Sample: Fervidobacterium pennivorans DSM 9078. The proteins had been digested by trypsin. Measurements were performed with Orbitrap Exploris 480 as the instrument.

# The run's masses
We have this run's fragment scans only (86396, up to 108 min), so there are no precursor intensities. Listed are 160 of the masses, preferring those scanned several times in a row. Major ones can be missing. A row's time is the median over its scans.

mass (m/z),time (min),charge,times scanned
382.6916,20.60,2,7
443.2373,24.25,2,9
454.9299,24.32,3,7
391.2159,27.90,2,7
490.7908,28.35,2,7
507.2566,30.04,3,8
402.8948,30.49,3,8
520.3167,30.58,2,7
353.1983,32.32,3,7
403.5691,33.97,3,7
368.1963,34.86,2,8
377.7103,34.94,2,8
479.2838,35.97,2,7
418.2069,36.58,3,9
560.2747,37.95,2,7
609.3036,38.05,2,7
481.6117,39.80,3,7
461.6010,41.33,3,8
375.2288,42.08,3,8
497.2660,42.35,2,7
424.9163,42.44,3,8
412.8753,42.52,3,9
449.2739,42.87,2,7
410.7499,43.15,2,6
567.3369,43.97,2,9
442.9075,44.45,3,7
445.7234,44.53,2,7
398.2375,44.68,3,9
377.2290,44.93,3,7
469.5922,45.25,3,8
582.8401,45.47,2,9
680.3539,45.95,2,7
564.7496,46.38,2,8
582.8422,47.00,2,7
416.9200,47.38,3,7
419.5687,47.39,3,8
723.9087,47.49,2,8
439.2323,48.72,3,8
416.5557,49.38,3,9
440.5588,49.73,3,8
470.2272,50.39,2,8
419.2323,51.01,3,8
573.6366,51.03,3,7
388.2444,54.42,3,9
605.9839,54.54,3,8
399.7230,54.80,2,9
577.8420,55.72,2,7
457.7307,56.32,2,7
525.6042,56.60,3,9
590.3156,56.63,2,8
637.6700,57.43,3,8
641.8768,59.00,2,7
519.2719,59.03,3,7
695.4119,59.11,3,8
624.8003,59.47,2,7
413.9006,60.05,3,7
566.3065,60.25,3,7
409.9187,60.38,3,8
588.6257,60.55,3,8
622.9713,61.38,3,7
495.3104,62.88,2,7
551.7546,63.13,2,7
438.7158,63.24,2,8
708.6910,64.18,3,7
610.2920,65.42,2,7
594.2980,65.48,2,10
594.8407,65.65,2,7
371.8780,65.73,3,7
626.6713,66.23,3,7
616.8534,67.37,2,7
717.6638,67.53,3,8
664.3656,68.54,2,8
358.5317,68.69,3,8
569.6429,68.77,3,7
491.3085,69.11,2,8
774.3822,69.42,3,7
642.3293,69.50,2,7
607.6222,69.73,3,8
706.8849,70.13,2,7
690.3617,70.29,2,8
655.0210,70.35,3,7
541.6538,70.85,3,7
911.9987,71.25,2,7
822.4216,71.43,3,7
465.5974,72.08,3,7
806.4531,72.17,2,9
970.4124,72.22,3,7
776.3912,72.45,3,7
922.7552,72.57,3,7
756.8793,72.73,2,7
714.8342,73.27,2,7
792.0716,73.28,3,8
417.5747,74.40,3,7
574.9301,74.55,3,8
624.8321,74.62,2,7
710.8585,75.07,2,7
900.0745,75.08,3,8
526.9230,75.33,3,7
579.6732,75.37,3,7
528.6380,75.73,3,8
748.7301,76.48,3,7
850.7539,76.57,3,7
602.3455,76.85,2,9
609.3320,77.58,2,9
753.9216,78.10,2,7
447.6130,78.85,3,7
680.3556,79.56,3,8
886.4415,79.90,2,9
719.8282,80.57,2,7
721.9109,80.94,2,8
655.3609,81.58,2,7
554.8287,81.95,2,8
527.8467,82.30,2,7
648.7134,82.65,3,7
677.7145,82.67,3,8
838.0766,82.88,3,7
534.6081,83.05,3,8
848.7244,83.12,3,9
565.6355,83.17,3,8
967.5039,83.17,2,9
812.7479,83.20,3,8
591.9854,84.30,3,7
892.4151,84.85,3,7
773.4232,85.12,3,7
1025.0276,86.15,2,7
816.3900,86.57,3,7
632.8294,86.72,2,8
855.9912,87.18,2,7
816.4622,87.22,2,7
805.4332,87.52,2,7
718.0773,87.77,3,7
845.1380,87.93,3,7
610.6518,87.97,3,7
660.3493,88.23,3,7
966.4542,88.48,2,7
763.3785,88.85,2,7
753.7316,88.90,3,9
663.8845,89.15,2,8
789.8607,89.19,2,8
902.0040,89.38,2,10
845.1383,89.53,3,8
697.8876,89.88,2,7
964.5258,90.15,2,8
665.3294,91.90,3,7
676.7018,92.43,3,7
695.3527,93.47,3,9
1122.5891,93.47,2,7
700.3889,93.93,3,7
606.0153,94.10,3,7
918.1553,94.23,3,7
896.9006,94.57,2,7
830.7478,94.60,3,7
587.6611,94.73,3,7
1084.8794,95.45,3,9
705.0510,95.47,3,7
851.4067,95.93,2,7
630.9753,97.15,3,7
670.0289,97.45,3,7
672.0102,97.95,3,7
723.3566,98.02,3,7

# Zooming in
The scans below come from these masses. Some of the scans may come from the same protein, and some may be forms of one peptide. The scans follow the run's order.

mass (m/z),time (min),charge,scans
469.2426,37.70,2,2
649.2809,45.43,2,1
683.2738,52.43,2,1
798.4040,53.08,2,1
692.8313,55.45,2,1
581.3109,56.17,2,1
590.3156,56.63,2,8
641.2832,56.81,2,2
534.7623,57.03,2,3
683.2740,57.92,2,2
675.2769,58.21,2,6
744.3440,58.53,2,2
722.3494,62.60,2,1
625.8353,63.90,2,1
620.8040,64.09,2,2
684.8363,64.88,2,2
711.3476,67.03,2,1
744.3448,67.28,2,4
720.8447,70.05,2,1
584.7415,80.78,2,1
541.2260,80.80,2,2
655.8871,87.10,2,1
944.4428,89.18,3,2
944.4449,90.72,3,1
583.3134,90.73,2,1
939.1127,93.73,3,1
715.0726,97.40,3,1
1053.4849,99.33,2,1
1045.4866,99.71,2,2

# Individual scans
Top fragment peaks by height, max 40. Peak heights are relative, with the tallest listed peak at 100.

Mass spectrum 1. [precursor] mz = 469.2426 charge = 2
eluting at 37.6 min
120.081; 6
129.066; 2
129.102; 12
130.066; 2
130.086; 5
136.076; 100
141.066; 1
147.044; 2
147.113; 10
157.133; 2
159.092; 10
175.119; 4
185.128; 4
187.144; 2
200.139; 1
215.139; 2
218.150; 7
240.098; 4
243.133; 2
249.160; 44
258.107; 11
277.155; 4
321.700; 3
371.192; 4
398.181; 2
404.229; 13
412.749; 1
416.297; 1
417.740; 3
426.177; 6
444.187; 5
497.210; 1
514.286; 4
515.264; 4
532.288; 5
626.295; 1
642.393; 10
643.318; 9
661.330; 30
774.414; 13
Fragment ions:
129.10 y1-18
130.09 y1-17
136.08 imm. Y
147.11 y1
159.09 imm. W
200.14 y2-18
215.14 internal-IE-28
218.15 y2
240.10 internal-EQ-18
243.13 internal-IE
249.16 a2
258.11 internal-EQ
277.16 b2
371.19 internal-IEQ
404.23 y3
426.18 internal-EQW-18
444.19 internal-EQW
515.26 y4-17
532.29 y4
643.32 y5-18
661.33 y5
774.41 y6
Assignment: YIEQWAK, secure, 99%
Source protein: ABC-type dipeptide transport system, periplasmic component (Ferpe_1462, H9UDD8)

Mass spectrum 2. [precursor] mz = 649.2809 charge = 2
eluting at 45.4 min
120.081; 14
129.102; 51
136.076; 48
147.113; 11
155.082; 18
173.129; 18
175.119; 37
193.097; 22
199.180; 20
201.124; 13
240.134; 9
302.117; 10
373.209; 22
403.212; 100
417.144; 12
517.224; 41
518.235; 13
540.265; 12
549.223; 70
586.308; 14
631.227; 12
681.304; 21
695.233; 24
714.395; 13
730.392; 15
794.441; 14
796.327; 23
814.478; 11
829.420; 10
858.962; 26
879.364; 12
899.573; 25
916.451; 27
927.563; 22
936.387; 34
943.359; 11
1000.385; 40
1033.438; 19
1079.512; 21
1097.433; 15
Fragment ions:
136.08 imm. Y
155.08 internal-PG
173.13 a2
175.12 y1
201.12 b2
302.12 internal-PGM[Oxidation]
403.21 y3
417.14 internal-PGM[Oxidation]D
517.22 y9-64^2
518.24 y4
549.22 y9^2
681.30 y5
695.23 internal-PGM[Oxidation]DYD
796.33 y6
879.36 y7-64
936.39 y8-64
943.36 y7
1000.39 y8
1033.44 y9-64
1097.43 y9
Assignment: LSPGM[Oxidation]DYDPMR, secure, 99%
Source protein: ABC-type dipeptide transport system, periplasmic component (Ferpe_1462, H9UDD8)

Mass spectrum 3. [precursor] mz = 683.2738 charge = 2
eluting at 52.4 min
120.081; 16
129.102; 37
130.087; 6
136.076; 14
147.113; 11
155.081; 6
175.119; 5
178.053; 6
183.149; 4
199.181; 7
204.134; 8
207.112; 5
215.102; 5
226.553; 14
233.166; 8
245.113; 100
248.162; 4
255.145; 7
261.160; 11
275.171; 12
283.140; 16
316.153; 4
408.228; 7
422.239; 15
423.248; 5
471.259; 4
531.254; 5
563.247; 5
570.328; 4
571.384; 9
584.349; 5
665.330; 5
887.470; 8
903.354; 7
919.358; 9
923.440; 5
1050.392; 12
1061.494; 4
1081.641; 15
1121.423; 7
Fragment ions:
120.08 imm. F
207.11 a2
245.11 y2
316.15 y3
903.35 b7
1050.39 b8
1121.42 b9
Assignment: SFWHSEEM[Oxidation]APE, outside chance, 25%; SFW[Oxidation]HSEEMAPE, outside chance, 10%; another sequence or form, favoured, 65%
The site of the modification is ambiguous.
Source protein: ABC-type dipeptide transport system, periplasmic component (Ferpe_1462, H9UDD8), if the peptide is right

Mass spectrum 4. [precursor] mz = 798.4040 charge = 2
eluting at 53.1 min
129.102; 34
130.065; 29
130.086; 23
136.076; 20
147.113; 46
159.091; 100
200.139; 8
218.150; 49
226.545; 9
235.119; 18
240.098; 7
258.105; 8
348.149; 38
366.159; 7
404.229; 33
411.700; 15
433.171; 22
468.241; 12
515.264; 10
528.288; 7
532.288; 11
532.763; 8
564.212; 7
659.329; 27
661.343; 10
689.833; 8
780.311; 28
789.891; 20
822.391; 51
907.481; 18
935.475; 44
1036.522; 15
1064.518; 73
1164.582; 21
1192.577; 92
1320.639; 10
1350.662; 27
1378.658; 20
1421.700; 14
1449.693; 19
Compared with scan 1, the neutral mass is about 658.32 Da heavier. Recurring here: that scan's y1, y2, y3 and y4. Moved by the same mass: that scan's b2 to 935.48 (b8 here).
Fragment ions:
129.10 y1-18
130.09 y1-17
136.08 imm. Y
147.11 y1
159.09 imm. W
200.14 y2-18
218.15 y2
404.23 y3
411.70 b7^2
468.24 b8^2
515.26 y4-17
528.29 b5
532.29 y4
532.76 b9^2
659.33 b6
689.83 b11^2
789.89 precursor-17^2
822.39 b7
907.48 a8
935.48 b8
1036.52 a9
1064.52 b9
1164.58 a10
1192.58 b10
1350.66 y11-18
1378.66 b11
1421.70 y12-18
1449.69 b12
Assignment: RAQTAMYIEQWAK, secure, 99%
Source protein: ABC-type dipeptide transport system, periplasmic component (Ferpe_1462, H9UDD8)

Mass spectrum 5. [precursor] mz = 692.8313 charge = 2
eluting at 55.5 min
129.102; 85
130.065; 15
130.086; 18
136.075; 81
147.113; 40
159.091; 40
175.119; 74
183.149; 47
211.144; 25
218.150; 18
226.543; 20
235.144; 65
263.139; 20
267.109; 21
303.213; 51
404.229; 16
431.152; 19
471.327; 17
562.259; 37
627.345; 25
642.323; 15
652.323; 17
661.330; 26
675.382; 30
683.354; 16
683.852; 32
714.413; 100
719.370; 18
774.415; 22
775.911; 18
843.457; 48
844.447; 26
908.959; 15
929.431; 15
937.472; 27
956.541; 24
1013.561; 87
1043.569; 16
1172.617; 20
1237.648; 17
Against scan 4, the neutral mass is about 211.15 Da lighter. Shared peaks include that scan's y1, y2 and y3.
Fragment ions:
129.10 y1-18
130.09 y1-17
136.08 imm. Y
147.11 y1
159.09 imm. W
218.15 y2
404.23 y3
661.33 y5
774.42 y6
937.47 y7
Assignment: QTAM[Oxidation]YIEQWAK, secure, 99%
Source protein: ABC-type dipeptide transport system, periplasmic component (Ferpe_1462, H9UDD8)

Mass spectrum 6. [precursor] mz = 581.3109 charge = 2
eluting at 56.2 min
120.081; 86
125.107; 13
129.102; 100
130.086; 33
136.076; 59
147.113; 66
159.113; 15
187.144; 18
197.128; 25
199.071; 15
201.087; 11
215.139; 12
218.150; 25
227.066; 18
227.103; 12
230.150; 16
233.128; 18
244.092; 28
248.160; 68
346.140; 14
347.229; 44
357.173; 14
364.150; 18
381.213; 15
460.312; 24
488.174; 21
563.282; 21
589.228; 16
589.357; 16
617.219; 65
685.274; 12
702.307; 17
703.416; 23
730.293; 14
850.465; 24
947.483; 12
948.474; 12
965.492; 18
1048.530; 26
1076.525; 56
Fragment ions:
120.08 imm. F
129.10 y1-18
130.09 y1-17
147.11 y1
197.13 b2
199.07 internal-T[Dehydrated]D
230.15 y2-18
244.09 internal-NE
248.16 y2
346.14 internal-T[Dehydrated]DF
347.23 y3
460.31 y4
589.36 y5
702.31 b6
850.47 y7
947.48 y8-18
948.47 y8-17
965.49 y8
1048.53 y9
Assignment: LT[Dehydrated]DFNEIVTK, uncertain, 60%; LTD[Dehydrated]FNEIVTK, outside chance, 25%
The site of the modification is ambiguous.
Source protein: ABC-type dipeptide transport system, periplasmic component (Ferpe_1462, H9UDD8)

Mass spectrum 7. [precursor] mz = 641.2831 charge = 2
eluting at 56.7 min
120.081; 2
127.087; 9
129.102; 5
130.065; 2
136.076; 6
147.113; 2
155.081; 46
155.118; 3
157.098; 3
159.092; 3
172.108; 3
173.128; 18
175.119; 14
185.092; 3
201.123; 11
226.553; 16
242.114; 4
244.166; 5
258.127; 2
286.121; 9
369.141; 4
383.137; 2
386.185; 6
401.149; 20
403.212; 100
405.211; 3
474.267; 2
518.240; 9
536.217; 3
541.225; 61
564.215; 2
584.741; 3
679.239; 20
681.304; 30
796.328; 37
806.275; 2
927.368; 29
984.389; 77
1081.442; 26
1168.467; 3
Against scan 2, the neutral mass is about 16.00 Da lighter. Recurring here: scan 2's b2, y1, y3, y4, y5 and y6. Moved by the same mass, divided by the ion's charge: scan 2's y7 to 927.37, y8 to 984.39, y9 to 1081.44, y9^2 to 541.23.
Fragment ions:
127.09 internal-PG-28
136.08 imm. Y
155.08 internal-PG
157.10 internal-SP-28
173.13 a2
175.12 y1
185.09 internal-SP
201.12 b2
242.11 internal-SPG
286.12 internal-PGM
386.19 y3-17
401.15 internal-PGMD
403.21 y3
518.24 y4
541.23 y9^2
564.22 internal-PGMDY
584.74 y10^2
679.24 internal-PGMDYD
681.30 y5
796.33 y6
927.37 y7
984.39 y8
1081.44 y9
1168.47 y10
Assignment: LSPGMDYDPMR, secure, 99%
Source protein: ABC-type dipeptide transport system, periplasmic component (Ferpe_1462, H9UDD8)

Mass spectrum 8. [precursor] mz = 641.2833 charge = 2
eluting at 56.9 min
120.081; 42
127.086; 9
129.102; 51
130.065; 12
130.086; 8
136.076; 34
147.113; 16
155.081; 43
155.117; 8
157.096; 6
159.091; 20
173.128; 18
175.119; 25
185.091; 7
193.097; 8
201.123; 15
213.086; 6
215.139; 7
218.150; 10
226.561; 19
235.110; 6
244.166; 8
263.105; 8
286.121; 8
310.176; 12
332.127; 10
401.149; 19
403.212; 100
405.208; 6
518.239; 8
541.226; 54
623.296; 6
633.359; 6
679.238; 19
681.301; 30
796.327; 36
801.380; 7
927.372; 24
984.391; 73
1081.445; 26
Same precursor as scan 7 and at about the same time. Recurring here: scan 7's y3, y4, y5, y6, y7, y8, y9 and y9^2.
Fragment ions:
127.09 internal-PG-28
136.08 imm. Y
155.08 internal-PG
157.10 internal-SP-28
173.13 a2
175.12 y1
185.09 internal-SP
201.12 b2
213.09 internal-DP
286.12 internal-PGM
401.15 internal-PGMD
403.21 y3
518.24 y4
541.23 y9^2
679.24 internal-PGMDYD
681.30 y5
796.33 y6
927.37 y7
984.39 y8
1081.45 y9
Assignment: LSPGMDYDPMR, secure, 99%
Source protein: ABC-type dipeptide transport system, periplasmic component (Ferpe_1462, H9UDD8)

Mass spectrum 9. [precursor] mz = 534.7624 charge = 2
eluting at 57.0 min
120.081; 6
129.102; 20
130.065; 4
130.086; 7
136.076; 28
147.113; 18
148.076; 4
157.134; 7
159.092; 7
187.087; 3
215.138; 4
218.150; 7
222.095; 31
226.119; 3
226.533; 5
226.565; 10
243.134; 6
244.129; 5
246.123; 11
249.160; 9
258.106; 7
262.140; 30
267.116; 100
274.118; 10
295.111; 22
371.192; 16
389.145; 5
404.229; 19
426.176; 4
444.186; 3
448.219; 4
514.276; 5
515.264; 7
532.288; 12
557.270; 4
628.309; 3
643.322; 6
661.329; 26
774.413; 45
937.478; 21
Against scan 1, the neutral mass is about 131.04 Da heavier. Recurring here: scan 1's y1, y2, y3, y4, y5 and y6.
Fragment ions:
129.10 y1-18
130.09 y1-17
136.08 imm. Y
147.11 y1
159.09 imm. W
215.14 internal-IE-28
218.15 y2
243.13 internal-IE
267.12 a2
295.11 b2
371.19 internal-IEQ
404.23 y3
426.18 internal-EQW-18
444.19 internal-EQW
514.28 y4-18
515.26 y4-17
532.29 y4
557.27 internal-IEQW
643.32 y5-18
661.33 y5
774.41 y6
937.48 y7
Assignment: MYIEQWAK, secure, 99%
Source protein: ABC-type dipeptide transport system, periplasmic component (Ferpe_1462, H9UDD8)

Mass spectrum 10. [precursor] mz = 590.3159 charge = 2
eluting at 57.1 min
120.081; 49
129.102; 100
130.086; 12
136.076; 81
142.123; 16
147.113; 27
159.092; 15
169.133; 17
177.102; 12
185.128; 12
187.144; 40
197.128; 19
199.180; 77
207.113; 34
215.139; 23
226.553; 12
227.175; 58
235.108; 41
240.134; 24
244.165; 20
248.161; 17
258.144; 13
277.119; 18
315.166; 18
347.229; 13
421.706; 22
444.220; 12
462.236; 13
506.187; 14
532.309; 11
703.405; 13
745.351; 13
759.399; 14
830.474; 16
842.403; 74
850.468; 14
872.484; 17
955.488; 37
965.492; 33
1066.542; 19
Fragment ions:
120.08 imm. F
129.10 y1-18
130.09 y1-17
147.11 y1
187.14 a2
197.13 b2-18
215.14 b2
248.16 y2
347.23 y3
506.19 internal-DFNE
703.41 y6
850.47 y7
965.49 y8
1066.54 y9
Assignment: LTDFNEIVTK, secure, 99%
Source protein: ABC-type dipeptide transport system, periplasmic component (Ferpe_1462, H9UDD8)

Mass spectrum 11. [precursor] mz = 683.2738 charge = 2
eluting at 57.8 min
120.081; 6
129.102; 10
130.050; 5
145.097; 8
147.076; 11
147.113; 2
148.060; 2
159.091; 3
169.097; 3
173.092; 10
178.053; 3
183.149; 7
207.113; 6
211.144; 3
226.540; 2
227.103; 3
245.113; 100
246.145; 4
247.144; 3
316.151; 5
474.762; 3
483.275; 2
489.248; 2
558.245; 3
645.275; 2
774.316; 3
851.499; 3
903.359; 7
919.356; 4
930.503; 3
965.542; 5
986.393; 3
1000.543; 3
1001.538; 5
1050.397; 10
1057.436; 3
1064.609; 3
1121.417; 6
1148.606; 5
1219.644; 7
Fragment ions:
120.08 imm. F
130.05 y1-18
148.06 y1
159.09 imm. W
169.10 internal-AP
207.11 a2
227.10 y2-18
245.11 y2
316.15 y3
558.25 b4
645.28 b5
774.32 b6
903.36 b7
986.39 b8-64
1050.40 b8
1057.44 b9-64
Assignment: SFWHSEEM[Oxidation]APE, secure, 99%
Source protein: ABC-type dipeptide transport system, periplasmic component (Ferpe_1462, H9UDD8)

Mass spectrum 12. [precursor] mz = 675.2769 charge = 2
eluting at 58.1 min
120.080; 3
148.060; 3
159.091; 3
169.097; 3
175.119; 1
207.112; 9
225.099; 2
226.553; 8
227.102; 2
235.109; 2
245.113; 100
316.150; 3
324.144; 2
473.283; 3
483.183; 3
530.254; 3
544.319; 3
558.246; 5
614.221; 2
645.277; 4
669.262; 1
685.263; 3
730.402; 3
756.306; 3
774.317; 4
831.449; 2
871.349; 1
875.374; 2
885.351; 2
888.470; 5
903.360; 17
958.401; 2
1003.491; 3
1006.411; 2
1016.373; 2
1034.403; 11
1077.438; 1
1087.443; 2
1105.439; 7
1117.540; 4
Relative to scan 11, the neutral mass is about 15.99 Da lighter. The peaks in common include that scan's b4, b5, b6, b7, y1, y2 and y3. Shifted by that mass: scan 11's b8 to 1034.40.
Fragment ions:
120.08 imm. F
148.06 y1
159.09 imm. W
169.10 internal-AP
207.11 a2
225.10 internal-HS
227.10 y2-18
235.11 b2
245.11 y2
316.15 y3
324.14 internal-WH
483.18 internal-HSEE
530.25 a4
558.25 b4
645.28 b5
756.31 b6-18
774.32 b6
885.35 b7-18
903.36 b7
1006.41 a8
1034.40 b8
1077.44 a9
1105.44 b9
Assignment: SFWHSEEMAPE, secure, 99%
Source protein: ABC-type dipeptide transport system, periplasmic component (Ferpe_1462, H9UDD8)

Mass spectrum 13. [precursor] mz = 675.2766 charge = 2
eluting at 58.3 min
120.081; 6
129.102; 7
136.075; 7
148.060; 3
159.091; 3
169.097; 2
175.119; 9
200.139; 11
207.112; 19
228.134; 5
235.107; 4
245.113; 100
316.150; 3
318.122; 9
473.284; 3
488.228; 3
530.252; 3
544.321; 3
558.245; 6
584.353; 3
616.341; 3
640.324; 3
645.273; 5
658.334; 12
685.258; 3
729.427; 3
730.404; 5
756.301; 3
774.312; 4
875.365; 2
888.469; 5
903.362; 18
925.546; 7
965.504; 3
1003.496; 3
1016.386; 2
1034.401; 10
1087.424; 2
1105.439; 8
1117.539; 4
The same precursor as scan 12 and at about the same time. The peaks in common include that scan's b5, b6, b7, b8, b9, y1, y2 and y3.
Fragment ions:
120.08 imm. F
148.06 y1
159.09 imm. W
169.10 internal-AP
207.11 a2
235.11 b2
245.11 y2
316.15 y3
530.25 a4
558.25 b4
645.27 b5
774.31 b6
875.37 a7
903.36 b7
1016.39 b8-18
1034.40 b8
1087.42 b9-18
1105.44 b9
Assignment: SFWHSEEMAPE, secure, 99%
Source protein: ABC-type dipeptide transport system, periplasmic component (Ferpe_1462, H9UDD8)

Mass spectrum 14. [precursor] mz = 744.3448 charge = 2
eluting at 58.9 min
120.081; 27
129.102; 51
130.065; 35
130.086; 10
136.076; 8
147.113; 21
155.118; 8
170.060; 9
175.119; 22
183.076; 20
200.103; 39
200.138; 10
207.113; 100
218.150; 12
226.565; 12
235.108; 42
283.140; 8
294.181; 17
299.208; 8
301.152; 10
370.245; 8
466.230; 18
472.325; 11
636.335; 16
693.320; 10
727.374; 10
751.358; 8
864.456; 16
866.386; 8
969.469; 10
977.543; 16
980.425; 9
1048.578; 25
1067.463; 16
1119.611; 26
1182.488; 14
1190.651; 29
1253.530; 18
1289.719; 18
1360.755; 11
Fragment ions:
129.10 y1-18
130.09 y1-17
136.08 imm. Y
147.11 y1
183.08 b2-17
200.10 b2
200.14 y2-18
218.15 y2
283.14 b3-18
301.15 b3
693.32 y5
969.47 y7
Assignment: AQTAM[Oxidation]YIEQW[Dioxidation]AK, probable, 85%; another sequence or form, outside chance, 15%
Source protein: ABC-type dipeptide transport system, periplasmic component (Ferpe_1462, H9UDD8)

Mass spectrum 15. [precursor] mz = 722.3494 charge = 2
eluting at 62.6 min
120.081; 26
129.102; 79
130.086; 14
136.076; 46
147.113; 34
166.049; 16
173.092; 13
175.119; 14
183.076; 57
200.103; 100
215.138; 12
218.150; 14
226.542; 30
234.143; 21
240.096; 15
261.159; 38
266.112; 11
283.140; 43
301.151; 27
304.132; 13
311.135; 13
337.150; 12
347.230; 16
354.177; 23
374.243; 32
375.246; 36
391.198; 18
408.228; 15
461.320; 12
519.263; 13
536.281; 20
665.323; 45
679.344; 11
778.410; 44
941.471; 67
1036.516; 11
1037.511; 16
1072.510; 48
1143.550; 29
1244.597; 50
Compared with scan 14, this peptide measures about 43.99 Da lighter. Recurring here: that scan's b2, b3, y1 and y2.
Fragment ions:
129.10 y1-18
130.09 y1-17
136.08 imm. Y
147.11 y1
173.09 internal-TA
183.08 b2-17
200.10 b2
218.15 y2
283.14 b3-18
301.15 b3
304.13 internal-TAM
354.18 b4-18
391.20 y3-17
408.23 y3
536.28 y4
665.32 y5
778.41 y6
941.47 y7
1072.51 y8
1143.55 y9
1244.60 y10
Assignment: AQTAMYIEQW[Trp->Kynurenin]AK, probable, 90%
Source protein: ABC-type dipeptide transport system, periplasmic component (Ferpe_1462, H9UDD8)

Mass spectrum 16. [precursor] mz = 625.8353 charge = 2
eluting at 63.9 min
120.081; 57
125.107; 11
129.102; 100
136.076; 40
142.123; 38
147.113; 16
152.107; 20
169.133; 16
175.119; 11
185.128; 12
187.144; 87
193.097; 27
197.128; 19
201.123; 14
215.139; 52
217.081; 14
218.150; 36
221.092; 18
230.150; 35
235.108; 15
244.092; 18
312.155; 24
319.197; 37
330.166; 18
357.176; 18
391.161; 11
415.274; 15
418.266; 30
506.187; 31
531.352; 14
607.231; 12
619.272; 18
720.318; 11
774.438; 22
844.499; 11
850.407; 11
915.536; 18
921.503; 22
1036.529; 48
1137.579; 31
Relative to scan 10, this peptide measures about 71.04 Da heavier. The peaks in common include that scan's b2. Shifted by that mass: that scan's y1 to 218.15 (y2 here), y2 to 319.20 (y3 here), y3 to 418.27 (y4 here), y6 to 774.44 (y7 here), y7 to 921.50 (y8 here).
Fragment ions:
120.08 imm. F
187.14 a2
197.13 b2-18
201.12 y2-17
215.14 b2
217.08 internal-TD
218.15 y2
230.15 internal-TK
244.09 internal-NE
312.16 b3-18
319.20 y3
330.17 b3
357.18 internal-NEI
391.16 internal-FNE
418.27 y4
506.19 internal-DFNE
531.35 y5
720.32 b6
774.44 y7
921.50 y8
1036.53 y9
1137.58 y10
Assignment: LTDFNEIVTKA, secure, 99%
Source protein: ABC-type dipeptide transport system, periplasmic component (Ferpe_1462, H9UDD8)

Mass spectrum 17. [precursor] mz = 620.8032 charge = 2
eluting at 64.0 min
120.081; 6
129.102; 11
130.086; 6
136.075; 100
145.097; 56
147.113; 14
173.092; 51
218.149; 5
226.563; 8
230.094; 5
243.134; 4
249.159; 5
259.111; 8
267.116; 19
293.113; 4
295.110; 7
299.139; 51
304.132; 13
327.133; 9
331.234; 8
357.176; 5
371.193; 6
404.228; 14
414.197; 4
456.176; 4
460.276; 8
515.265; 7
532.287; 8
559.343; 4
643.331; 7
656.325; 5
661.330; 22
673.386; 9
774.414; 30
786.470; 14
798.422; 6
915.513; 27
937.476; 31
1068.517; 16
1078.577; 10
Compared with scan 9, this peptide measures about 172.08 Da heavier. The peaks in common include scan 9's y1, y2, y3, y4, y5, y6 and y7.
Fragment ions:
129.10 y1-18
130.09 y1-17
136.08 imm. Y
145.10 a2
147.11 y1
173.09 b2
218.15 y2
243.13 internal-IE
267.12 internal-MY-28
295.11 internal-MY
304.13 b3
371.19 internal-IEQ
404.23 y3
515.27 y4-17
532.29 y4
661.33 y5
774.41 y6
937.48 y7
1068.52 y8
Assignment: TAMYIEQWAK, secure, 99%
Source protein: ABC-type dipeptide transport system, periplasmic component (Ferpe_1462, H9UDD8)

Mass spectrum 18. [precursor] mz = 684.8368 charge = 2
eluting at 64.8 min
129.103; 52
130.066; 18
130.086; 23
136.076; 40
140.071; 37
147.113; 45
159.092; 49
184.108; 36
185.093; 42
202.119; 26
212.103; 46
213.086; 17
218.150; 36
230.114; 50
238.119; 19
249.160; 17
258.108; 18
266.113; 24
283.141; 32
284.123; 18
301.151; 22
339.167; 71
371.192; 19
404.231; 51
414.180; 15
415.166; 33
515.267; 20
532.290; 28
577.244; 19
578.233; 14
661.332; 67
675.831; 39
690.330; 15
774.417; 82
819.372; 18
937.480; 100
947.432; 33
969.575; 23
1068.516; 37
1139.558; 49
Relative to scan 5, the neutral mass is about 15.99 Da lighter. The peaks in common include scan 5's y1, y2, y3, y5, y6 and y7.
Fragment ions:
129.10 y1-18
130.09 y1-17
136.08 imm. Y
147.11 y1
159.09 imm. W
202.12 a2
212.10 b2-18
213.09 b2-17
218.15 y2
230.11 b2
258.11 internal-EQ
283.14 b3-18
284.12 b3-17
301.15 b3
371.19 internal-IEQ
404.23 y3
414.18 b4-18
415.17 b4-17
515.27 y4-17
532.29 y4
577.24 b5-18
578.23 b5-17
661.33 y5
675.83 precursor-18^2
690.33 b6-18
774.42 y6
819.37 b7-18
937.48 y7
947.43 b8-18
1068.52 y8
1139.56 y9
Assignment: QTAMYIEQWAK, secure, 99%
Source protein: ABC-type dipeptide transport system, periplasmic component (Ferpe_1462, H9UDD8)

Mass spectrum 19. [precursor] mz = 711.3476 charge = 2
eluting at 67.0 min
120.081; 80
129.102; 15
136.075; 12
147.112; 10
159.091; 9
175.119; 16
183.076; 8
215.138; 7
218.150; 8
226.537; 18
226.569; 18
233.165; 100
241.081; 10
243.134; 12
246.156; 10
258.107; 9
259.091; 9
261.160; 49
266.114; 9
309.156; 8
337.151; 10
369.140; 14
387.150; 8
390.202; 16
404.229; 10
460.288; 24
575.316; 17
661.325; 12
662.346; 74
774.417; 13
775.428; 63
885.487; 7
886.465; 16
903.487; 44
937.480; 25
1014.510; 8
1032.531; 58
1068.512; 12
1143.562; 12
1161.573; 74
Fragment ions:
129.10 y1-18
136.08 imm. Y
147.11 y1
159.09 imm. W
183.08 b2-17
218.15 y2
266.11 b3-17
337.15 b4-17
404.23 y3
661.33 y5
774.42 y6
937.48 y7
1068.51 y8
Assignment: AQT[Dehydrated]AMYIEQWAK, uncertain, 40%; another sequence or form, uncertain, 60%
Source protein: ABC-type dipeptide transport system, periplasmic component (Ferpe_1462, H9UDD8), if the peptide is right

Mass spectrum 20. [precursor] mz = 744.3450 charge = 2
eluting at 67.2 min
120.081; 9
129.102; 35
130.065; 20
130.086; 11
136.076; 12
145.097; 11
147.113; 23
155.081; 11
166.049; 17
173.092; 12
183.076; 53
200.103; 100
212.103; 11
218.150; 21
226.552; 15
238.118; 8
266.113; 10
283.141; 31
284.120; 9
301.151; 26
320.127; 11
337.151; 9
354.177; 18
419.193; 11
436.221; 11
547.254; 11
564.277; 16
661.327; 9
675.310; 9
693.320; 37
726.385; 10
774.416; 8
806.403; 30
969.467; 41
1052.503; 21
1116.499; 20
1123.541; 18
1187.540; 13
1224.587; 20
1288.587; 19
Same precursor as scan 14, but 8 min later. Shared peaks include scan 14's b2, b3, y1, y2, y5 and y7.
Fragment ions:
129.10 y1-18
130.09 y1-17
136.08 imm. Y
145.10 internal-TA-28
147.11 y1
155.08 internal-TA-18
173.09 internal-TA
183.08 b2-17
200.10 b2
218.15 y2
283.14 b3-18
301.15 b3
320.13 internal-TAM[Oxidation]
354.18 b4-18
419.19 y3-17
436.22 y3
547.25 y4-17
564.28 y4
675.31 y5-18
693.32 y5
806.40 y6
969.47 y7
1052.50 y8-64
1116.50 y8
1123.54 y9-64
1187.54 y9
1224.59 y10-64
1288.59 y10
Assignment: AQTAM[Oxidation]YIEQW[Dioxidation]AK, probable, 90%
Source protein: ABC-type dipeptide transport system, periplasmic component (Ferpe_1462, H9UDD8)

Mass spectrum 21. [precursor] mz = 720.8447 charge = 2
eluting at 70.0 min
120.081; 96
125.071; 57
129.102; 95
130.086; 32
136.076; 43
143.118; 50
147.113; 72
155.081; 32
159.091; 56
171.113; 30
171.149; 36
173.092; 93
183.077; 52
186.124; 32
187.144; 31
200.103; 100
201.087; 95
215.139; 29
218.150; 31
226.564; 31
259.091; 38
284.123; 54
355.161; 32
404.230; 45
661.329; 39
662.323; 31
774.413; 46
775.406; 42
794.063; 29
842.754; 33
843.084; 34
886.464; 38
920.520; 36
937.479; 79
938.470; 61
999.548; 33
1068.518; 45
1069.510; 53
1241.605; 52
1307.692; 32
Fragment ions:
129.10 y1-18
130.09 y1-17
136.08 imm. Y
147.11 y1
159.09 imm. W
173.09 a2
183.08 b2-18
201.09 b2
218.15 y2
284.12 b3-18
355.16 b4-18
404.23 y3
661.33 y5
774.41 y6
937.48 y7
1068.52 y8
Assignment: AQ[Deamidated]TAMYIEQWAK, uncertain, 45%; another sequence or form, uncertain, 55%
Source protein: ABC-type dipeptide transport system, periplasmic component (Ferpe_1462, H9UDD8), if the peptide is right

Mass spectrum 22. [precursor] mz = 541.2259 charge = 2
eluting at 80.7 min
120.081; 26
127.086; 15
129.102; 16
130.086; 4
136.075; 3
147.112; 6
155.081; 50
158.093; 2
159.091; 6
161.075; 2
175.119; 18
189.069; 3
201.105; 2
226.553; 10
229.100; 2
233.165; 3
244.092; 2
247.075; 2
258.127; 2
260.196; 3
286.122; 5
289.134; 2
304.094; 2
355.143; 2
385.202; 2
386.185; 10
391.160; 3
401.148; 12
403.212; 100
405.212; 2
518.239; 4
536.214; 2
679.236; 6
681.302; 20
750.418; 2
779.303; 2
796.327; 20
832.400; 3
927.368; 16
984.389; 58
Relative to scan 7, this peptide measures about 200.11 Da lighter. The peaks in common include scan 7's y1, y3, y4, y5, y6, y7 and y8.
Fragment ions:
127.09 a2
136.08 imm. Y
155.08 b2
158.09 y1-17
161.08 internal-GM-28
175.12 y1
189.07 internal-GM
201.11 internal-PM-28
229.10 internal-PM
247.08 internal-MD
258.13 a3
286.12 b3
289.13 y2-17
304.09 internal-GMD
385.20 y3-18
386.19 y3-17
401.15 b4
403.21 y3
518.24 y4
679.24 b6
681.30 y5
779.30 y6-17
796.33 y6
927.37 y7
984.39 y8
Assignment: PGMDYDPMR, secure, 99%
Source protein: ABC-type dipeptide transport system, periplasmic component (Ferpe_1462, H9UDD8)

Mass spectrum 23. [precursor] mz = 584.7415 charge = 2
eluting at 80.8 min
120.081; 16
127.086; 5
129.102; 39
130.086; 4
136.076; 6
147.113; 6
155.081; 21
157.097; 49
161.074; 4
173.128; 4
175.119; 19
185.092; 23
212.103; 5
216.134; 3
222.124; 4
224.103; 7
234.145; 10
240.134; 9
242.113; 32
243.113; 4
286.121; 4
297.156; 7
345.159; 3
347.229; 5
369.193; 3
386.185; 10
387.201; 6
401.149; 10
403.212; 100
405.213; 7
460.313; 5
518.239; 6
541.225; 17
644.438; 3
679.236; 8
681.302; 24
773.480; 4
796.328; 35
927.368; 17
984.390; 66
Relative to scan 22, this peptide measures about 87.03 Da heavier. Shared peaks include scan 22's y1, y3, y4, y5, y6, y7 and y8. Shifted by that mass: scan 22's b2 to 242.11 (b3 here).
Fragment ions:
127.09 internal-PG-28
136.08 imm. Y
155.08 internal-PG
157.10 a2
175.12 y1
185.09 b2
224.10 b3-18
242.11 b3
286.12 internal-PGM
386.19 y3-17
401.15 internal-PGMD
403.21 y3
518.24 y4
541.23 y9^2
679.24 internal-PGMDYD
681.30 y5
796.33 y6
927.37 y7
984.39 y8
Assignment: SPGMDYDPMR, secure, 99%
Source protein: ABC-type dipeptide transport system, periplasmic component (Ferpe_1462, H9UDD8)

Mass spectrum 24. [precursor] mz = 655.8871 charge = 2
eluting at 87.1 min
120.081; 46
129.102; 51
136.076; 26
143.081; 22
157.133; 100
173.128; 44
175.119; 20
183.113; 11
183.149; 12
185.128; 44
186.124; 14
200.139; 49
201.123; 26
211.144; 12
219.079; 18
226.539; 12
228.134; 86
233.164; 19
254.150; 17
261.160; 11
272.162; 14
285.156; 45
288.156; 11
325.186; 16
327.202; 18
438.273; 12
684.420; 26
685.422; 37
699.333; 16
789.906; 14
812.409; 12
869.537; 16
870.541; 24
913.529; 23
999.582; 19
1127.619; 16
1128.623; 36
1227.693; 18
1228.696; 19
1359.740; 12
Fragment ions:
200.14 a2
228.13 b2
285.16 b3
913.53 y8
Assignment: NIGIPLNLKLTD, uncertain, 45%; another sequence or form, uncertain, 55%
Source protein: ABC-type dipeptide transport system, periplasmic component (Ferpe_1462, H9UDD8), if the peptide is right

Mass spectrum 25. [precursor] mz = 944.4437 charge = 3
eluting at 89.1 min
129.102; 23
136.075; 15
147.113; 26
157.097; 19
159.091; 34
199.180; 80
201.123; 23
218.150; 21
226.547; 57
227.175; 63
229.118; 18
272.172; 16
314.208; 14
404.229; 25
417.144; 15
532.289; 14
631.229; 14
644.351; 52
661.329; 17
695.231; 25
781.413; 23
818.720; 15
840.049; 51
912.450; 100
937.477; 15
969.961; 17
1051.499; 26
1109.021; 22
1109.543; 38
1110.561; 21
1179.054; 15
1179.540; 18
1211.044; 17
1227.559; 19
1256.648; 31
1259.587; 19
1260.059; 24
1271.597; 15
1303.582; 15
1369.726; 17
Relative to scan 5, the neutral mass is about 1446.66 Da heavier. Shared peaks include scan 5's y1, y2, y3, y5 and y7.
Fragment ions:
129.10 y1-18
136.08 imm. Y
147.11 y1
159.09 imm. W
199.18 a2
201.12 y2-17
218.15 y2
227.18 b2
314.21 b3
404.23 y3
417.14 internal-PGM[Oxidation]D
532.29 y4
661.33 y5
695.23 internal-PGM[Oxidation]DYD
840.05 y21^3
912.45 y15^2
937.48 y7
969.96 y16^2
1051.50 y17^2
1109.02 y18^2
1211.04 y20^2
Assignment: LLSPGM[Oxidation]DYDPMRAQTAMYIEQWAK, probable, 95%; LLSP[Oxidation]GMDYDPMRAQTAMYIEQWAK, outside chance, 5%
The site of the modification is ambiguous.
Source protein: ABC-type dipeptide transport system, periplasmic component (Ferpe_1462, H9UDD8)

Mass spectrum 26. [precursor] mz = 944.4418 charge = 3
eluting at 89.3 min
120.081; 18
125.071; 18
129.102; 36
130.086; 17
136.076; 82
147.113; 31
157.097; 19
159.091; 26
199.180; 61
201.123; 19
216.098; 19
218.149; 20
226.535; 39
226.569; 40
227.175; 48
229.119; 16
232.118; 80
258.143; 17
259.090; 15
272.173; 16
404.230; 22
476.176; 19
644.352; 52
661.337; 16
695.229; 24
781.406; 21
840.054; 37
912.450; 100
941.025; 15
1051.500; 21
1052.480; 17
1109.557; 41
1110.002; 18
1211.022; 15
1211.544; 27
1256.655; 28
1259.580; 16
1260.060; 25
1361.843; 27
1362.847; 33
The same precursor as scan 25 and at about the same time. Recurring here: that scan's b2, y1, y2, y3, y5, y15^2, y17^2 and y20^2.
Fragment ions:
129.10 y1-18
130.09 y1-17
136.08 imm. Y
147.11 y1
159.09 imm. W
199.18 a2
201.12 y2-17
218.15 y2
227.18 b2
404.23 y3
661.34 y5
912.45 y15^2
1051.50 y17^2
1211.02 y20^2
1259.58 y21^2
Assignment: LLSPGM[Oxidation]DYDPMRAQTAMYIEQWAK, favoured, 80%; LLSP[Oxidation]GMDYDPMRAQTAMYIEQWAK, outside chance, 5%
The site of the modification is ambiguous.
Source protein: ABC-type dipeptide transport system, periplasmic component (Ferpe_1462, H9UDD8)

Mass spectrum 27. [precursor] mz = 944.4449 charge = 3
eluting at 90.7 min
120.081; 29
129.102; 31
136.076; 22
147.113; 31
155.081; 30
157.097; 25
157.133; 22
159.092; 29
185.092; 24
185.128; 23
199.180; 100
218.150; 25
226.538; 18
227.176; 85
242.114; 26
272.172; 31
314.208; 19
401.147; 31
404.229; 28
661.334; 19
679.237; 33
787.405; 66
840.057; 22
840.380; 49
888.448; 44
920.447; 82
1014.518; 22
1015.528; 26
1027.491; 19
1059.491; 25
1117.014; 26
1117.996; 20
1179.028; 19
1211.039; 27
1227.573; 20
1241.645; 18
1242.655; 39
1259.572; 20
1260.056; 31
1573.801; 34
The same precursor as scan 25, but 2 min later. A modification may sit on another residue here, which would move the fragments between the two sites. The peaks in common include scan 25's b2, b3, y1, y2, y3, y5 and y20^2.
Fragment ions:
129.10 y1-18
136.08 imm. Y
147.11 y1
155.08 internal-PG
157.10 internal-SP-28
159.09 imm. W
185.09 internal-SP
199.18 a2
218.15 y2
227.18 b2
242.11 internal-SPG
314.21 b3
401.15 internal-PGMD
404.23 y3
661.33 y5
679.24 internal-PGMDYD
888.45 y15-64^2
920.45 y15^2
1027.49 y17-64^2
1059.49 y17^2
1117.01 y18^2
1211.04 y20^2
1227.57 y21-64^2
1259.57 y21^2
Assignment: LLSPGMDYDPMRAQTAM[Oxidation]YIEQWAK, favoured, 75%; LLSPGMDYDPM[Oxidation]RAQTAMYIEQWAK, outside chance, 15%
The site of the modification is ambiguous.
Source protein: ABC-type dipeptide transport system, periplasmic component (Ferpe_1462, H9UDD8)

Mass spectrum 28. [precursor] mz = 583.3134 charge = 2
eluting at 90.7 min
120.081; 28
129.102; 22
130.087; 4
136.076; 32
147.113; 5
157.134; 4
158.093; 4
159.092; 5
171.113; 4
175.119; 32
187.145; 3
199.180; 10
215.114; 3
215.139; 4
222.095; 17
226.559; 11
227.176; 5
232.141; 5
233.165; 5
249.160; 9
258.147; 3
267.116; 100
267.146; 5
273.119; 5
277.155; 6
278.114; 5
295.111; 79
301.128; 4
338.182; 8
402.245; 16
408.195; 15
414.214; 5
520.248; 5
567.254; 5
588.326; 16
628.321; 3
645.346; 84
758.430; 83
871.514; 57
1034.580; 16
Fragment ions:
136.08 imm. Y
158.09 y1-17
159.09 imm. W
171.11 internal-LG
175.12 y1
199.18 internal-IL-28
215.11 y2-17
227.18 internal-IL
232.14 y2
249.16 internal-YI-28
267.12 a2
277.16 internal-YI
295.11 b2
301.13 internal-GWG
402.25 y4
408.20 b3
414.21 internal-LGWG
588.33 y5
628.32 y6-17
645.35 y6
758.43 y7
871.51 y8
1034.58 y9
Assignment: MYILGWGIGR, secure, 99%
Source protein: ABC-type dipeptide transport system, periplasmic component (Ferpe_1462, H9UDD8)

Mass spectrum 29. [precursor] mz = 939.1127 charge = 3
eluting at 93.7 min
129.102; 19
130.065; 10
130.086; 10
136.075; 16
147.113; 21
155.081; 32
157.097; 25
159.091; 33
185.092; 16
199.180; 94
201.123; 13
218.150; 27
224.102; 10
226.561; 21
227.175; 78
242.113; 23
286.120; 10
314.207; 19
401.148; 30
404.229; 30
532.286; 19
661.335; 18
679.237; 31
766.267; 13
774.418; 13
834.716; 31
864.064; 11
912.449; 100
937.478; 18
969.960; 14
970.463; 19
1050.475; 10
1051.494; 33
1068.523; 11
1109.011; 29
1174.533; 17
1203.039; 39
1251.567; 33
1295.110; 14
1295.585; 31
Compared with scan 25, the neutral mass is about 15.99 Da lighter. The peaks in common include that scan's y3, y4, y5, y7, y15^2, y16^2, y17^2 and y18^2. Shifted by that mass, divided by the ion's charge: that scan's y20^2 to 1203.04, y21^3 to 834.72.
Fragment ions:
129.10 y1-18
130.09 y1-17
136.08 imm. Y
147.11 y1
155.08 internal-PG
157.10 internal-SP-28
159.09 imm. W
185.09 internal-SP
199.18 a2
201.12 y2-17
218.15 y2
224.10 internal-SPG-18
227.18 b2
242.11 internal-SPG
286.12 internal-PGM
314.21 b3
401.15 internal-PGMD
404.23 y3
532.29 y4
661.34 y5
679.24 internal-PGMDYD
774.42 y6
834.72 y21^3
912.45 y15^2
937.48 y7
969.96 y16^2
970.46 y16^2 13C
1051.49 y17^2
1068.52 y8
1109.01 y18^2
1174.53 y19^2
1203.04 y20^2
1251.57 y21^2
Assignment: LLSPGMDYDPMRAQTAMYIEQWAK, secure, 99%
Source protein: ABC-type dipeptide transport system, periplasmic component (Ferpe_1462, H9UDD8)

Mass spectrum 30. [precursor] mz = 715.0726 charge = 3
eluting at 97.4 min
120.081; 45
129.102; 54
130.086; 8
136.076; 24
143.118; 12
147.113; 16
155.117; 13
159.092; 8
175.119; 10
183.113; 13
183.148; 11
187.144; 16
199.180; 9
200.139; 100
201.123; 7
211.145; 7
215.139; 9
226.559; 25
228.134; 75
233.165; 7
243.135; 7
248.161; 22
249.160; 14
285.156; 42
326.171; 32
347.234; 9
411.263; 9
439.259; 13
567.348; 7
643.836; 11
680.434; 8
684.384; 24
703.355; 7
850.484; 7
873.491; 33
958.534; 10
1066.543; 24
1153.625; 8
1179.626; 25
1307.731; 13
Compared with scan 10, this peptide measures about 963.58 Da heavier. The peaks in common include that scan's y1, y2, y3 and y9.
Fragment ions:
120.08 imm. F
129.10 y1-18
130.09 y1-17
147.11 y1
183.11 internal-VT-18
183.15 internal-IP-28
187.14 internal-LT-28
200.14 a2
201.12 internal-VT
211.15 internal-IP
215.14 internal-LT
228.13 b2
243.14 internal-EI
248.16 y2
285.16 b3
326.17 internal-PLN[Deamidated]
347.23 y3
439.26 internal-IPLN[Deamidated]
567.35 internal-PLN[Deamidated]LK
680.43 internal-PLN[Deamidated]LKL
873.49 y15^2
958.53 y17^2
1066.54 y9
1179.63 y10
1307.73 y11
Assignment: NIGIPLN[Deamidated]LKLTDFNEIVTK, probable, 90%
Source protein: ABC-type dipeptide transport system, periplasmic component (Ferpe_1462, H9UDD8)

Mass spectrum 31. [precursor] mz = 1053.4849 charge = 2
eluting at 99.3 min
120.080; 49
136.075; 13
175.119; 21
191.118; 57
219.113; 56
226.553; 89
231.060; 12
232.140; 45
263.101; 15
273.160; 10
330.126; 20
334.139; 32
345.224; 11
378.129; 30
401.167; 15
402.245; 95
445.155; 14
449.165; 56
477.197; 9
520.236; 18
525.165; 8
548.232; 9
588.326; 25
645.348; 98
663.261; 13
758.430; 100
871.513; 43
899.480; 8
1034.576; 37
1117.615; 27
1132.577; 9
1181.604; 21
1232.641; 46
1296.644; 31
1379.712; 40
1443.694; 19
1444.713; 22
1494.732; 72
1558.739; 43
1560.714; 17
Against scan 28, this peptide measures about 940.34 Da heavier. Shared peaks include scan 28's y1, y2, y4, y5, y6, y7, y8 and y9.
Fragment ions:
120.08 imm. F
136.08 imm. Y
175.12 y1
191.12 a2
219.11 b2
231.06 internal-DD
232.14 y2
263.10 internal-FD
330.13 internal-DDV
334.14 b3
345.22 y3
378.13 internal-FDD
402.25 y4
445.16 internal-DDVD
449.17 b4
477.20 internal-FDDV
520.24 a5
525.17 internal-DFDM[Oxidation]
548.23 b5
588.33 y5
645.35 y6
663.26 b6
758.43 y7
871.51 y8
1034.58 y9
1117.62 y10-64
1181.60 y10
1232.64 y11-64
1296.64 y11
1379.71 y12-64
1443.69 y12
1494.73 y13-64
1558.74 y13
Assignment: AFDDVDFDM[Oxidation]YILGWGIGR, secure, 99%
Source protein: ABC-type dipeptide transport system, periplasmic component (Ferpe_1462, H9UDD8)

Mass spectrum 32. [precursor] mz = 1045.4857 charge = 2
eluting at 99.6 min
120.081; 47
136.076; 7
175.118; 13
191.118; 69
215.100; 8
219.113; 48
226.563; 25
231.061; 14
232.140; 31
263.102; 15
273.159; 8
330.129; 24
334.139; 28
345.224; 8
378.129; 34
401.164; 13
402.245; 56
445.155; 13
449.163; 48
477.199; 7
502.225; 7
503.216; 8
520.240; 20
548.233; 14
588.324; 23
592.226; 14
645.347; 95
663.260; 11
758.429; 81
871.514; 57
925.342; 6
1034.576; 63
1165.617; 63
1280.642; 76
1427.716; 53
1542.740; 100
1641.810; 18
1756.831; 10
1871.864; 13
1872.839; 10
Against scan 31, the neutral mass is about 16.00 Da lighter. Shared peaks include that scan's y2, y3, y4, y5, y6, y7, y8 and y9. Shifted by that mass: scan 31's y10 to 1165.62, y11 to 1280.64, y12 to 1427.72, y13 to 1542.74.
Fragment ions:
120.08 imm. F
136.08 imm. Y
175.12 y1
191.12 a2
215.10 internal-DV
219.11 b2
231.06 internal-DD
232.14 y2
263.10 internal-FD
330.13 internal-DDV
334.14 b3
345.22 y3
378.13 internal-FDD
402.25 y4
445.16 internal-DDVD
449.16 b4
477.20 internal-FDDV
520.24 a5
548.23 b5
588.32 y5
645.35 y6
663.26 b6
758.43 y7
871.51 y8
1034.58 y9
1165.62 y10
1280.64 y11
1427.72 y12
1542.74 y13
1641.81 y14
1756.83 y15
1871.86 y16
Assignment: AFDDVDFDMYILGWGIGR, secure, 99%
Source protein: ABC-type dipeptide transport system, periplasmic component (Ferpe_1462, H9UDD8)

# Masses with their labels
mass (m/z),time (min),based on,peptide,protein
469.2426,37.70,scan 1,YIEQWAK,"ABC-type dipeptide transport system, periplasmic component (H9UDD8)"
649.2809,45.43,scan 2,LSPGM[Oxidation]DYDPMR,"ABC-type dipeptide transport system, periplasmic component (H9UDD8)"
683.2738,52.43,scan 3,SFWHSEEM[Oxidation]APE (only a guess),"ABC-type dipeptide transport system, periplasmic component (H9UDD8), if the peptide is right"
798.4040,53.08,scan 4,RAQTAMYIEQWAK,"ABC-type dipeptide transport system, periplasmic component (H9UDD8)"
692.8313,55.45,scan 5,QTAM[Oxidation]YIEQWAK,"ABC-type dipeptide transport system, periplasmic component (H9UDD8)"
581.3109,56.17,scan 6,LT[Dehydrated]DFNEIVTK (site uncertain),"ABC-type dipeptide transport system, periplasmic component (H9UDD8)"
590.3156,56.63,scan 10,LTDFNEIVTK,"ABC-type dipeptide transport system, periplasmic component (H9UDD8)"
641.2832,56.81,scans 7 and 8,LSPGMDYDPMR,"ABC-type dipeptide transport system, periplasmic component (H9UDD8)"
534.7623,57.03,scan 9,MYIEQWAK,"ABC-type dipeptide transport system, periplasmic component (H9UDD8)"
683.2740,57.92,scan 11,SFWHSEEM[Oxidation]APE,"ABC-type dipeptide transport system, periplasmic component (H9UDD8)"
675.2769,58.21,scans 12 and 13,SFWHSEEMAPE,"ABC-type dipeptide transport system, periplasmic component (H9UDD8)"
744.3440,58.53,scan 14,AQTAM[Oxidation]YIEQW[Dioxidation]AK,"ABC-type dipeptide transport system, periplasmic component (H9UDD8)"
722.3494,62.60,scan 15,AQTAMYIEQW[Trp->Kynurenin]AK,"ABC-type dipeptide transport system, periplasmic component (H9UDD8)"
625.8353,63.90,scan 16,LTDFNEIVTKA,"ABC-type dipeptide transport system, periplasmic component (H9UDD8)"
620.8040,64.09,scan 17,TAMYIEQWAK,"ABC-type dipeptide transport system, periplasmic component (H9UDD8)"
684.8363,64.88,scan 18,QTAMYIEQWAK,"ABC-type dipeptide transport system, periplasmic component (H9UDD8)"
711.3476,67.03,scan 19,AQT[Dehydrated]AMYIEQWAK (only a guess),"ABC-type dipeptide transport system, periplasmic component (H9UDD8), if the peptide is right"
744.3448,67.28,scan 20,AQTAM[Oxidation]YIEQW[Dioxidation]AK,"ABC-type dipeptide transport system, periplasmic component (H9UDD8)"
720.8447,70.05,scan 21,AQ[Deamidated]TAMYIEQWAK (only a guess),"ABC-type dipeptide transport system, periplasmic component (H9UDD8), if the peptide is right"
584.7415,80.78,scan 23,SPGMDYDPMR,"ABC-type dipeptide transport system, periplasmic component (H9UDD8)"
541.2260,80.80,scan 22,PGMDYDPMR,"ABC-type dipeptide transport system, periplasmic component (H9UDD8)"
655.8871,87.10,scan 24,NIGIPLNLKLTD (only a guess),"ABC-type dipeptide transport system, periplasmic component (H9UDD8), if the peptide is right"
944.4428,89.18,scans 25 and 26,LLSPGM[Oxidation]DYDPMRAQTAMYIEQWAK (site uncertain),"ABC-type dipeptide transport system, periplasmic component (H9UDD8)"
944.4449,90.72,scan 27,LLSPGMDYDPMRAQTAM[Oxidation]YIEQWAK (site uncertain),"ABC-type dipeptide transport system, periplasmic component (H9UDD8)"
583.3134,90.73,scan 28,MYILGWGIGR,"ABC-type dipeptide transport system, periplasmic component (H9UDD8)"
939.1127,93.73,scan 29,LLSPGMDYDPMRAQTAMYIEQWAK,"ABC-type dipeptide transport system, periplasmic component (H9UDD8)"
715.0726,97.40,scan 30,NIGIPLN[Deamidated]LKLTDFNEIVTK,"ABC-type dipeptide transport system, periplasmic component (H9UDD8)"
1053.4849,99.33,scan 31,AFDDVDFDM[Oxidation]YILGWGIGR,"ABC-type dipeptide transport system, periplasmic component (H9UDD8)"
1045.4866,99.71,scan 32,AFDDVDFDMYILGWGIGR,"ABC-type dipeptide transport system, periplasmic component (H9UDD8)"

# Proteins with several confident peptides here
- Scans 1, 2, 4, 5, 6, 7, 8, 9, 10, 11, 12, 13, 14, 15, 16, 17, 18, 20, 22, 23, 25, 26, 27, 28, 29, 30, 31 and 32: 16 peptides of ABC-type dipeptide transport system, periplasmic component (Ferpe_1462, H9UDD8). These scans cover residues 441-501 and 508-518 of its 604 residues. Scans 3, 19, 21 and 24 may belong here too.